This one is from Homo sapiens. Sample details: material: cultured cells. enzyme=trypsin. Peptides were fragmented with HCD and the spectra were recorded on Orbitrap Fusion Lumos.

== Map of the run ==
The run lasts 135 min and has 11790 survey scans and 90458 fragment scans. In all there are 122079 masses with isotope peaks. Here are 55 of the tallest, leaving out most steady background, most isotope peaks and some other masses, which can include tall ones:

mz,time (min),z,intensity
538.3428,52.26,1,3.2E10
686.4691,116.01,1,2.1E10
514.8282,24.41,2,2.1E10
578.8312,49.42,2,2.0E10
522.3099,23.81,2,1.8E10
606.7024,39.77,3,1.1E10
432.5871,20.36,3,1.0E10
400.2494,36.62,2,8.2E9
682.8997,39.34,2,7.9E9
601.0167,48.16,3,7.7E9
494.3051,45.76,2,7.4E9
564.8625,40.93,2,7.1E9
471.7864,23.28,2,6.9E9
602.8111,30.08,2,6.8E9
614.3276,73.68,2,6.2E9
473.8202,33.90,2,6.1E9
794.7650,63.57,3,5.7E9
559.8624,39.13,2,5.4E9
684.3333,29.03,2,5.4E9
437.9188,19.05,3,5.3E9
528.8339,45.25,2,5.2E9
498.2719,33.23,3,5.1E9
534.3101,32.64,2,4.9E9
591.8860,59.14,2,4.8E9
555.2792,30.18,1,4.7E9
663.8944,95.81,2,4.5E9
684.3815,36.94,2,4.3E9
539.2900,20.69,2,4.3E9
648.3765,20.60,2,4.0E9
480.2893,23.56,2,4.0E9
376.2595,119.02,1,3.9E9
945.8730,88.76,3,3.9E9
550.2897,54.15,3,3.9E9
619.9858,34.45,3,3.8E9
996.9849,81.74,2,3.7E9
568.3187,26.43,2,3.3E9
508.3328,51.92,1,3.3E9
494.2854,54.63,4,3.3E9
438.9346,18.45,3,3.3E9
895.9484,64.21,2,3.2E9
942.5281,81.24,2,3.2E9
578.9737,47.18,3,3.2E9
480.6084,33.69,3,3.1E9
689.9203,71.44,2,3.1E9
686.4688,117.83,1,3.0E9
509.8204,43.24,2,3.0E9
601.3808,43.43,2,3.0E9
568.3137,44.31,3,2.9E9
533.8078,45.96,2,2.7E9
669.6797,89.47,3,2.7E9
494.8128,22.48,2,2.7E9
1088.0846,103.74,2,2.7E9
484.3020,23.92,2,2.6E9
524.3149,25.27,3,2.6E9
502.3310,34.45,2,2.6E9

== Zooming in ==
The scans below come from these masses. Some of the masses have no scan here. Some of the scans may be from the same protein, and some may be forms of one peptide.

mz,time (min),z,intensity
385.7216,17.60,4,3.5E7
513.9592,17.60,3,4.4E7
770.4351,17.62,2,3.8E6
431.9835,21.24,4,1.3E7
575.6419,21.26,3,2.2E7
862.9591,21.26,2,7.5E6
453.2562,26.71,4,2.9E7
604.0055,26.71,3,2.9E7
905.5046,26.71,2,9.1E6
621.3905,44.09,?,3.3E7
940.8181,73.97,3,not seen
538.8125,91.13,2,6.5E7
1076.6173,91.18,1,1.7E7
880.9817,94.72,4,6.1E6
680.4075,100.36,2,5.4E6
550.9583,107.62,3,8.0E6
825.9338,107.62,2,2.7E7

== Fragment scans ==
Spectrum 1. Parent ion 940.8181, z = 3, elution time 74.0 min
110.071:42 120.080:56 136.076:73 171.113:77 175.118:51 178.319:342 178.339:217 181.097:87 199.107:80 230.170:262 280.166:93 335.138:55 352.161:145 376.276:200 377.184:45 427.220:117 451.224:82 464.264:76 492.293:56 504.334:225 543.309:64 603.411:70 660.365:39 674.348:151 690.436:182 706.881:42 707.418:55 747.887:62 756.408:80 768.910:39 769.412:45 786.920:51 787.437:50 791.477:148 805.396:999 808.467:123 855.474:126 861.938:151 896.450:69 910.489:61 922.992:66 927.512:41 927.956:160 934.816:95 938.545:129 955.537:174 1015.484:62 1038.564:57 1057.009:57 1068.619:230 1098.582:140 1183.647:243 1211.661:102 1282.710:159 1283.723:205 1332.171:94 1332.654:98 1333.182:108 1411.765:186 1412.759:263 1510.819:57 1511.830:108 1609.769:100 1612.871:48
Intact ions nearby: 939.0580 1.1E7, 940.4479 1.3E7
Ion assignments:
- 376.276: y1
- 504.334: y2
- 603.411: y3
- 690.436: y4
- 791.477: y5
- 938.545: y6
- 1098.582: y7
- 1211.661: y8
- 543.309: b4
- 927.512: b7
- 464.264: b7++
- 674.348: b11++
- 747.887: b12++
- 1609.769: b13
- 805.396: b13++
- 861.938: b14++
- 1015.484: b16++
- 910.489: b7-NH3
- 1038.564: b9-NH3
- 1057.009: b17-H2O++
- 934.816: precursor-H2O+++
- 120.080: Imm-F
- 136.076: Imm-Y
- 230.170: intact tag
Peptide candidates:
* [TMT6plex]-GGQALRDAGYEFDIC[Carbamidomethyl]FTSVQK[TMT6plex], probability 0.99
From: Phosphoglycerate mutase 1 (PGAM1, P18669)

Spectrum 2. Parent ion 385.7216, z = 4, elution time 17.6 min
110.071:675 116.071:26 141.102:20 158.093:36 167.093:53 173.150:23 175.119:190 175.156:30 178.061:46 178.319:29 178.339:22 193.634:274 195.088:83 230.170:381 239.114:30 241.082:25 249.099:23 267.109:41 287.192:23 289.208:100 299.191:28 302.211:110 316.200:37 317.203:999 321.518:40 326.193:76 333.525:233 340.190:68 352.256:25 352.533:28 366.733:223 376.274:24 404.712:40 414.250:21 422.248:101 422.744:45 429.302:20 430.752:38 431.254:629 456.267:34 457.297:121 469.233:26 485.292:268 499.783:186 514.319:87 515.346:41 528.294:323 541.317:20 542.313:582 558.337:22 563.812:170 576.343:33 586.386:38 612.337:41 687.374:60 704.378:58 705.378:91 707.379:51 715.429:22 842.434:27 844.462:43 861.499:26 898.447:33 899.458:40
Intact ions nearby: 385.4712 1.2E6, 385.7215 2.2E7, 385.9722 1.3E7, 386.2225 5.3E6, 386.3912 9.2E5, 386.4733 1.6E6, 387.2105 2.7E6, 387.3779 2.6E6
Ion assignments:
- 175.119: y1
- 302.211: y3++
- 366.733: y4++
- 861.499: y5
- 431.254: y5++
- 499.783: y6++
- 333.525: y6+++
- 528.294: y7++
- 352.533: y7+++
- 563.812: y8++
- 612.337: y9++
- 317.203: b1
- 485.292: b3
- 542.313: b4
- 340.190: b5++
- 404.712: b6++
- 469.233: b7++
- 158.093: y1-NH3
- 515.346: y2-NH3
- 586.386: y3-NH3
- 715.429: y4-NH3
- 422.248: y5-H2O++
- 422.744: y5-NH3++
- 289.208: a1
- 457.297: a3
- 514.319: a4
- 167.093: GH-CO internal
- 195.088: GH internal
- 239.114: HE-CO internal
- 249.099: HE-H2O internal
- 267.109: HE internal
- 429.302: AK[TMT6plex] internal
- 110.071: Imm-H
- 230.170: intact tag
Peptide candidates:
* [TMT6plex]-SPAGHEEAK[TMT6plex]R, probability 0.99
From: Phosphoglycerate mutase 1 (PGAM1, P18669) (or a close relative)

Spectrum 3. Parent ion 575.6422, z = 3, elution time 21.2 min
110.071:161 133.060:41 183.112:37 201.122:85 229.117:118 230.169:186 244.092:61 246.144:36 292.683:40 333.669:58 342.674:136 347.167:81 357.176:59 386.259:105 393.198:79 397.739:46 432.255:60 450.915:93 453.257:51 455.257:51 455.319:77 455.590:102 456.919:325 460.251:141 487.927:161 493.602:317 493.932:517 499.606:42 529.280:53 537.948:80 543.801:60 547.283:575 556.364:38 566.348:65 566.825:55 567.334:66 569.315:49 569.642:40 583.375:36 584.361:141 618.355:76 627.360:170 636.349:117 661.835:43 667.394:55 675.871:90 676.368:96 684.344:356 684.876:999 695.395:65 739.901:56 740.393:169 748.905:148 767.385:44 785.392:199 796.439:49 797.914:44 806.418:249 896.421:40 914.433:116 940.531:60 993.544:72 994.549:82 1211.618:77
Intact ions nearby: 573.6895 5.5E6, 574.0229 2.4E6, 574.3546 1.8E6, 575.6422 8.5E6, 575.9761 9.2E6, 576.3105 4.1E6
Ion assignments:
- 347.167: y3
- 460.251: y4
- 547.283: y5
- 684.344: y6
- 342.674: y6++
- 785.392: y7
- 393.198: y7++
- 914.433: y8
- 636.349: y9++
- 684.876: y10++
- 456.919: y10+++
- 748.905: y11++
- 499.606: y11+++
- 806.418: y12++
- 537.948: y12+++
- 229.117: b2
- 357.176: b3
- 940.531: b6
- 796.439: b12++
- 333.669: y6-H2O++
- 767.385: y7-H2O
- 896.421: y8-H2O
- 675.871: y10-H2O++
- 676.368: y10-NH3++
- 739.901: y11-H2O++
- 740.393: y11-NH3++
- 201.122: a2
- 569.642: precursor-H2O+++
- 244.092: DQ internal
- 455.319: PK[TMT6plex] internal
- 566.348: PK[TMT6plex]E-H2O internal
- 583.375: QPK[TMT6plex] internal
- 584.361: PK[TMT6plex]E internal
- 110.071: Imm-H
- 230.169: intact tag
Peptide candidates:
* IDQPK[TMT6plex]ETHSIGRD, probability 0.99
From: Ester hydrolase C11orf54 (C11orf54, Q9H0W9)

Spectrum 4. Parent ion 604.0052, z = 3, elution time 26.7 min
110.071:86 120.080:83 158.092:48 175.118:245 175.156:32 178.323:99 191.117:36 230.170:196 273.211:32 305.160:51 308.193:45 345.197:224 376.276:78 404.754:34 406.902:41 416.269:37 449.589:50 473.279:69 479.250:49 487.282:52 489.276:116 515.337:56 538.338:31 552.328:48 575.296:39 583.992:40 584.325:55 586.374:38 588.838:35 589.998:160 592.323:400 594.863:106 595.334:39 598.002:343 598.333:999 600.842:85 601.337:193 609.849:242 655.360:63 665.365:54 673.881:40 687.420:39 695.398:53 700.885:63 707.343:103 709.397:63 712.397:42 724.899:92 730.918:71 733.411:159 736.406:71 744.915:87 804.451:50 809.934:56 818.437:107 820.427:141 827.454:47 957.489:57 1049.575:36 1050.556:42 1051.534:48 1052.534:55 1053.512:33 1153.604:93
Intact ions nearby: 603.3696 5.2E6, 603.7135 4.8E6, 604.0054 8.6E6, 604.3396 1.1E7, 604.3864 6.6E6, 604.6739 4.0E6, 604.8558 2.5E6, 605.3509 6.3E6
Ion assignments:
- 175.118: y1
- 592.323: y5
- 707.343: y6
- 820.427: y7
- 957.489: y8
- 479.250: y8++
- 1153.604: y10
- 655.360: y11++
- 733.411: y12++
- 489.276: y12+++
- 345.197: b1
- 552.328: b7++
- 609.849: b8++
- 673.881: b9++
- 709.397: b10++
- 744.915: b11++
- 818.437: b12++
- 158.092: y1-NH3
- 305.160: y2-NH3
- 575.296: y5-NH3
- 724.899: y12-NH3++
- 487.282: b6-NH3++
- 600.842: b8-H2O++
- 601.337: b8-NH3++
- 665.365: b9-NH3++
- 700.885: b10-NH3++
- 736.406: b11-NH3++
- 809.934: b12-NH3++
- 598.002: precursor-H2O+++
- 598.333: precursor-NH3+++
- 110.071: Imm-H
- 120.080: Imm-F
- 230.170: intact tag
Peptide candidates:
* [TMT6plex]-DRRPVHLDQAAFR, probability 0.99
From: 5'-3' exoribonuclease 2 (XRN2, Q9H0D6)

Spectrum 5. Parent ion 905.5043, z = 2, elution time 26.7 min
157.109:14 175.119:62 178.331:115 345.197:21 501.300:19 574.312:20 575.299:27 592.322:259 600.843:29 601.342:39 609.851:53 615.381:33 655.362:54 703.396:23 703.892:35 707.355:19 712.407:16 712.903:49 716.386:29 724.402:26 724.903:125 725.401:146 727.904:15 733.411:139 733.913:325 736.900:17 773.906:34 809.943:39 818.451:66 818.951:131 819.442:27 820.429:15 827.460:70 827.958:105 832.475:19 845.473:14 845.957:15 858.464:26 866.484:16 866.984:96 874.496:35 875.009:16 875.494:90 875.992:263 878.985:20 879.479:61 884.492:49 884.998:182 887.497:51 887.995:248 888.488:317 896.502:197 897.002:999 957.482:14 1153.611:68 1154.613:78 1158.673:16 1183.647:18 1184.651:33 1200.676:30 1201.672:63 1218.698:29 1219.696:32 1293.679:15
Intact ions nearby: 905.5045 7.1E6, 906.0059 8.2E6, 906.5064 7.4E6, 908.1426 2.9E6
Same neutral mass as scan 4, at another charge and at about the same time. The peaks in common include that scan's y1, y5, y6, y7, y8, y10, y11++ and y12++.
Ion assignments:
- 175.119: y1
- 592.322: y5
- 707.355: y6
- 820.429: y7
- 957.482: y8
- 1153.611: y10
- 655.362: y11++
- 733.411: y12++
- 345.197: b1
- 501.300: b2
- 1218.698: b8
- 609.851: b8++
- 818.451: b12++
- 157.109: y1-H2O
- 575.299: y5-NH3
- 724.402: y12-H2O++
- 724.903: y12-NH3++
- 1200.676: b8-H2O
- 1201.672: b8-NH3
- 600.843: b8-H2O++
- 601.342: b8-NH3++
- 809.943: b12-NH3++
- 896.502: precursor-H2O++
- 897.002: precursor-NH3++
- 725.401: y12-NH3++ M+1
- 1154.613: y10 M+1
- 1219.696: b8 M+1
Peptide candidates:
* [TMT6plex]-DRRPVHLDQAAFR, probability 0.99
From: 5'-3' exoribonuclease 2 (XRN2, Q9H0D6)

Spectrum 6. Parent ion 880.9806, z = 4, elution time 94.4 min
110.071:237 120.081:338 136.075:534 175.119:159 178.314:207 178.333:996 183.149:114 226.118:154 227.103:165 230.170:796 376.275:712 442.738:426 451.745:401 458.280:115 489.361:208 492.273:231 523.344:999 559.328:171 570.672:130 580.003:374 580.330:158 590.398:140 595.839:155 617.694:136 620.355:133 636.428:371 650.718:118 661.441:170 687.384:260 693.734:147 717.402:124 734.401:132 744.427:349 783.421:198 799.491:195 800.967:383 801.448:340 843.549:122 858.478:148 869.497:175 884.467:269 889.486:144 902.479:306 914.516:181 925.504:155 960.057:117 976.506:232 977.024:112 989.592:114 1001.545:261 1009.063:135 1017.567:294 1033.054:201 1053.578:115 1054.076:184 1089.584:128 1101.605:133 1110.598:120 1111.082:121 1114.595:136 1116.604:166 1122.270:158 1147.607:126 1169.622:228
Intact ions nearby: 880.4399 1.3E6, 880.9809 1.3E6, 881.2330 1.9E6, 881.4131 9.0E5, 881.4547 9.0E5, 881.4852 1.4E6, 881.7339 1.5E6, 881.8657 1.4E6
Ion assignments:
- 376.275: y1
- 523.344: y2
- 636.428: y3
- 799.491: y4
- 914.516: y5
- 1114.595: y7
- 1053.578: y13++
- 1110.598: y14++
- 458.280: b2
- 559.328: b3
- 687.384: b4
- 902.479: b6
- 1001.545: b7
- 960.057: b13++
- 1017.567: b14++
- 783.421: b5-H2O
- 884.467: b6-H2O
- 1009.063: b14-NH3++
- 734.401: NFK[TMT6plex]D internal
- 120.081: Imm-F
- 136.075: Imm-Y
- 230.170: intact tag
- 1054.076: y13++ M+1
Peptide candidates:
* [TMT6plex]-DLTQNTVVSINFK[TMT6plex]DPQFAEDYIFK[TMT6plex] as its M+1 isotope, probability 0.99
From: 5'-3' exoribonuclease 2 (XRN2, Q9H0D6)

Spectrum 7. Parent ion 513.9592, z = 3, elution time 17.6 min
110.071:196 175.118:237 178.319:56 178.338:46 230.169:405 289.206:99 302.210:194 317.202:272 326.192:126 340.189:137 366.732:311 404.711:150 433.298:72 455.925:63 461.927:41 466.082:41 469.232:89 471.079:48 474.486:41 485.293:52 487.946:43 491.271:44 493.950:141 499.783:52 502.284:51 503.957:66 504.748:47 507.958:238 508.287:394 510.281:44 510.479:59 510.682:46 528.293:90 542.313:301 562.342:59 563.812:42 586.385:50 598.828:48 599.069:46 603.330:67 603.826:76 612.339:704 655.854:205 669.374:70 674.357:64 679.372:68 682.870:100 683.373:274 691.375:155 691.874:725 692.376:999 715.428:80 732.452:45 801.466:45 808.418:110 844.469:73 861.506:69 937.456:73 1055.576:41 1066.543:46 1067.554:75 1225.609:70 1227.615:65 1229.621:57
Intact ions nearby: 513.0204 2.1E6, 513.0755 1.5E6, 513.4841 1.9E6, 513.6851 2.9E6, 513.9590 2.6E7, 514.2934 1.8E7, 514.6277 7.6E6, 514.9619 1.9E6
The same neutral mass as scan 2, at another charge and at about the same time. Shared peaks include scan 2's y1, y3++, y4++, y5, y6++, y7++, y8++ and y9++.
Ion assignments:
- 175.118: y1
- 302.210: y3++
- 732.452: y4
- 366.732: y4++
- 861.506: y5
- 499.783: y6++
- 1055.576: y7
- 528.293: y7++
- 563.812: y8++
- 612.339: y9++
- 317.202: b1
- 485.293: b3
- 542.313: b4
- 679.372: b5
- 340.189: b5++
- 808.418: b6
- 404.711: b6++
- 937.456: b7
- 469.232: b7++
- 504.748: b8++
- 683.373: b9++
- 586.385: y3-NH3
- 715.428: y4-NH3
- 844.469: y5-NH3
- 491.271: y6-NH3++
- 603.330: y9-H2O++
- 603.826: y9-NH3++
- 289.206: a1
- 507.958: precursor-H2O+++
- 508.287: precursor-NH3+++
- 110.071: Imm-H
- 230.169: intact tag
Peptide candidates:
* [TMT6plex]-SPAGHEEAK[TMT6plex]R, probability 0.99
From: Phosphoglycerate mutase 1 (PGAM1, P18669) (or a close relative)

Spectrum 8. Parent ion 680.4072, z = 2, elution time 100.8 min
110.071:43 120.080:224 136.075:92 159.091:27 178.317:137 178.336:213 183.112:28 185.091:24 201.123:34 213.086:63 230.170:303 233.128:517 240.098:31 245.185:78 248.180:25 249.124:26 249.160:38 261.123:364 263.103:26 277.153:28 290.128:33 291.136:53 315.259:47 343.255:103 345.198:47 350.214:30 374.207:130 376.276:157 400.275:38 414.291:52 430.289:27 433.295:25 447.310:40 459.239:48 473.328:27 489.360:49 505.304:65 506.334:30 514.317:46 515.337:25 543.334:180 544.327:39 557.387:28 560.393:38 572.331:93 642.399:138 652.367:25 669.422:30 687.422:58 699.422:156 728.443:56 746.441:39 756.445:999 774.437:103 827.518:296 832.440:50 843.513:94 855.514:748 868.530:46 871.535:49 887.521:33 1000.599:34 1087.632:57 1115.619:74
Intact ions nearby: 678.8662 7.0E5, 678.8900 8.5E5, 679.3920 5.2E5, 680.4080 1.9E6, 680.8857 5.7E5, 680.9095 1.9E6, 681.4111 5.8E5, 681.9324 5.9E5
Ion assignments:
- 245.185: y2
- 505.304: y4
- 343.255: b1
- 414.291: b2
- 543.334: b3
- 642.399: b4
- 699.422: b5
- 756.445: b6
- 855.514: b7
- 1115.619: b9
- 315.259: a1
- 515.337: a3
- 827.518: a7
- 1087.632: a9
- 233.128: PY-CO internal
- 249.160: YL-CO internal
- 261.123: PY internal
- 277.153: YL internal
- 374.207: PYL internal
- 136.075: Imm-Y
- 230.170: intact tag
Peptide candidates:
* [TMT6plex]-IAEVGGVPYLL, probability 0.99
From: Ester hydrolase C11orf54 (C11orf54, Q9H0W9)

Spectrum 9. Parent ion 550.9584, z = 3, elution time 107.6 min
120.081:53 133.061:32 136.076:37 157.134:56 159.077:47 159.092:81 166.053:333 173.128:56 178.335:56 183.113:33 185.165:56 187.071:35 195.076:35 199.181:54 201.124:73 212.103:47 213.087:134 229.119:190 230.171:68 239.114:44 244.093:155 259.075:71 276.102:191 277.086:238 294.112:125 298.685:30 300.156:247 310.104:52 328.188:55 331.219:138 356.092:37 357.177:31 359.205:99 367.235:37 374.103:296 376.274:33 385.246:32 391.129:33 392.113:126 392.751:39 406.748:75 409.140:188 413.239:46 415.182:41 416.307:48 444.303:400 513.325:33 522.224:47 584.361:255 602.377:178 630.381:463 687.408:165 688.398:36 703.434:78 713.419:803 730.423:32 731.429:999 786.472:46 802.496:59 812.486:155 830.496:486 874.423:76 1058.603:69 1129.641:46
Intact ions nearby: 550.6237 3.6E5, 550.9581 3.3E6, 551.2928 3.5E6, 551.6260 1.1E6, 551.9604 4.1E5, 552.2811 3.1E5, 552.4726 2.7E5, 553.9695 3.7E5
Ion assignments:
- 166.053: y1
- 294.112: y2
- 409.140: y3
- 522.224: y4
- 331.219: b1
- 444.303: b2
- 630.381: b3
- 731.429: b4
- 830.496: b5
- 1058.603: b7
- 1129.641: b8
- 276.102: y2-H2O
- 277.086: y2-NH3
- 391.129: y3-H2O
- 392.113: y3-NH3
- 713.419: b4-H2O
- 812.486: b5-H2O
- 416.307: a2
- 703.434: a4
- 159.077: DA-CO internal
- 173.128: TV-CO internal
- 183.113: TV-H2O internal
- 187.071: DA internal
- 201.124: TV internal
- 229.119: LD internal
- 244.093: DQ internal
- 300.156: LDA internal
- 328.188: VLD internal
- 357.177: IDQ internal
- 413.239: LDAI internal
- 415.182: DAID internal
- 159.092: Imm-W
- 230.171: intact tag
Peptide candidates:
* [TMT6plex]-TLWTVLDAIDQM[Oxidation], probability 0.99
From: Phosphoglycerate mutase 1 (PGAM1, P18669) (or a close relative)

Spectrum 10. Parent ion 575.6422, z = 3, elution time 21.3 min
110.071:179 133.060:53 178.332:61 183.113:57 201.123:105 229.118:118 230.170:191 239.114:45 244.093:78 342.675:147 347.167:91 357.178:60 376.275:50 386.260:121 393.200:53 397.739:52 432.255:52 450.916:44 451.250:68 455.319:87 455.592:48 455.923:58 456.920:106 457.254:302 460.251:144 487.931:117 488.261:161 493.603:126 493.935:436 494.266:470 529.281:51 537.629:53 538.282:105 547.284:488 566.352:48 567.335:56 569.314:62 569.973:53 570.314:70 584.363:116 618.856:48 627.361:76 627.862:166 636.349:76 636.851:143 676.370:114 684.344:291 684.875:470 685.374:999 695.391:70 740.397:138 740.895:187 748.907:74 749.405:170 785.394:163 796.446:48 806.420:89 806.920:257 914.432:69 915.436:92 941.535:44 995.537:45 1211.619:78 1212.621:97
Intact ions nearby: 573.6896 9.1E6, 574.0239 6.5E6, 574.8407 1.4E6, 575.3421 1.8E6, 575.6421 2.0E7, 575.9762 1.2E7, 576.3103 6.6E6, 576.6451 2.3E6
The same precursor as scan 3 and at about the same time. The peaks in common include scan 3's y7, y7++, y8, y9++, y10++, y10+++, y11++ and y12++.
Ion assignments:
- 347.167: y3
- 460.251: y4
- 547.284: y5
- 684.344: y6
- 342.675: y6++
- 785.394: y7
- 393.200: y7++
- 914.432: y8
- 636.349: y9++
- 684.875: y10++
- 456.920: y10+++
- 748.907: y11++
- 806.420: y12++
- 229.118: b2
- 357.178: b3
- 796.446: b12++
- 529.281: y5-H2O
- 676.370: y10-NH3++
- 740.397: y11-NH3++
- 397.739: b5-NH3++
- 201.123: a2
- 569.973: precursor-NH3+++
- 566.352: PK[TMT6plex]E-H2O internal
- 584.363: PK[TMT6plex]E internal
- 110.071: Imm-H
- 230.170: intact tag
- 740.895: y11-NH3++ M+1
Peptide candidates:
* IDQPK[TMT6plex]ETHSIGRD, probability 0.99
From: Ester hydrolase C11orf54 (C11orf54, Q9H0W9)

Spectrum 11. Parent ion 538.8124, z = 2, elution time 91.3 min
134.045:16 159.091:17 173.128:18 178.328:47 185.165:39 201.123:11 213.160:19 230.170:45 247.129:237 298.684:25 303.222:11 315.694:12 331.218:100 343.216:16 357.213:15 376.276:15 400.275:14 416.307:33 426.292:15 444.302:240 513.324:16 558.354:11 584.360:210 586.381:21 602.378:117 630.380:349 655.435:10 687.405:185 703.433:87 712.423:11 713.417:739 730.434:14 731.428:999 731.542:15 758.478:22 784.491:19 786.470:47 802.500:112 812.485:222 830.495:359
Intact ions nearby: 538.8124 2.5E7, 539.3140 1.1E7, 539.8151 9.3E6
Relative to scan 9, the neutral mass is about 574.24 Da lighter. The peaks in common include that scan's b1, b2, b3, b4 and b5.
Ion assignments:
- 134.045: y1
- 247.129: y2
- 331.218: b1
- 444.302: b2
- 630.380: b3
- 731.428: b4
- 830.495: b5
- 426.292: b2-H2O
- 713.417: b4-H2O
- 812.485: b5-H2O
- 303.222: a1
- 416.307: a2
- 703.433: a4
- 802.500: a5
- 173.128: TV-CO internal
- 185.165: VL-CO internal
- 201.123: TV internal
- 213.160: VL internal
- 159.091: Imm-W
- 230.170: intact tag
Peptide candidates:
* [TMT6plex]-TLWTVLD, probability 0.99
From: Phosphoglycerate mutase 1 (PGAM1, P18669) (or a close relative)

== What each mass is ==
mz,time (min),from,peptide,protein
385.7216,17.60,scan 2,[TMT6plex]-SPAGHEEAK[TMT6plex]R,PGAM1 (or a close relative)
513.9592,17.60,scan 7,[TMT6plex]-SPAGHEEAK[TMT6plex]R,PGAM1 (or a close relative)
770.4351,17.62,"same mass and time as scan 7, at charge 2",[TMT6plex]-SPAGHEEAK[TMT6plex]R,PGAM1 (or a close relative)
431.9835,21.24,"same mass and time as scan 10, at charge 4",IDQPK[TMT6plex]ETHSIGRD,C11orf54
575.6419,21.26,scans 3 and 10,IDQPK[TMT6plex]ETHSIGRD,C11orf54
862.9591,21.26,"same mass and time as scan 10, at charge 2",IDQPK[TMT6plex]ETHSIGRD,C11orf54
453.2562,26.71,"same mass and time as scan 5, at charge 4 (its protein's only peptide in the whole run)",[TMT6plex]-DRRPVHLDQAAFR,XRN2 (rests on one peptide)
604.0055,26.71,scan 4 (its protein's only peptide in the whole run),[TMT6plex]-DRRPVHLDQAAFR,XRN2 (rests on one peptide)
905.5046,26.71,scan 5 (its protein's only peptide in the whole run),[TMT6plex]-DRRPVHLDQAAFR,XRN2 (rests on one peptide)
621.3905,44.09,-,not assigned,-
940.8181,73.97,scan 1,[TMT6plex]-GGQALRDAGYEFDIC[Carbamidomethyl]FTSVQK[TMT6plex],PGAM1
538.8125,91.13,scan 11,[TMT6plex]-TLWTVLD,PGAM1 (or a close relative)
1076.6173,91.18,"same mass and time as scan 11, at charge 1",[TMT6plex]-TLWTVLD,PGAM1 (or a close relative)
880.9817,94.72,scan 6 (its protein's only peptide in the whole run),[TMT6plex]-DLTQNTVVSINFK[TMT6plex]DPQFAEDYIFK[TMT6plex] as its M+1 isotope,XRN2 (rests on one peptide)
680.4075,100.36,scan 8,[TMT6plex]-IAEVGGVPYLL,C11orf54
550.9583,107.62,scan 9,[TMT6plex]-TLWTVLDAIDQM[Oxidation],PGAM1 (or a close relative)
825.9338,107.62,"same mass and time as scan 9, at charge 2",[TMT6plex]-TLWTVLDAIDQM[Oxidation],PGAM1 (or a close relative)

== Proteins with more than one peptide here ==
- Scans 1, 2, 7, 9 and 11: 4 peptides of Phosphoglycerate mutase 1 (PGAM1, P18669). These scans cover residues 31-61 and 66-77 of its 254 residues. 3 of the peptides could also come from a close relative.
- Scans 3, 8 and 10: 2 peptides of Ester hydrolase C11orf54 (C11orf54, Q9H0W9). These scans cover residues 59-69 and 303-315 of its 315 residues.
- Scans 4, 5 and 6: 2 peptides of 5'-3' exoribonuclease 2 (XRN2, Q9H0D6). These scans cover residues 744-767 and 804-816 of its 950 residues.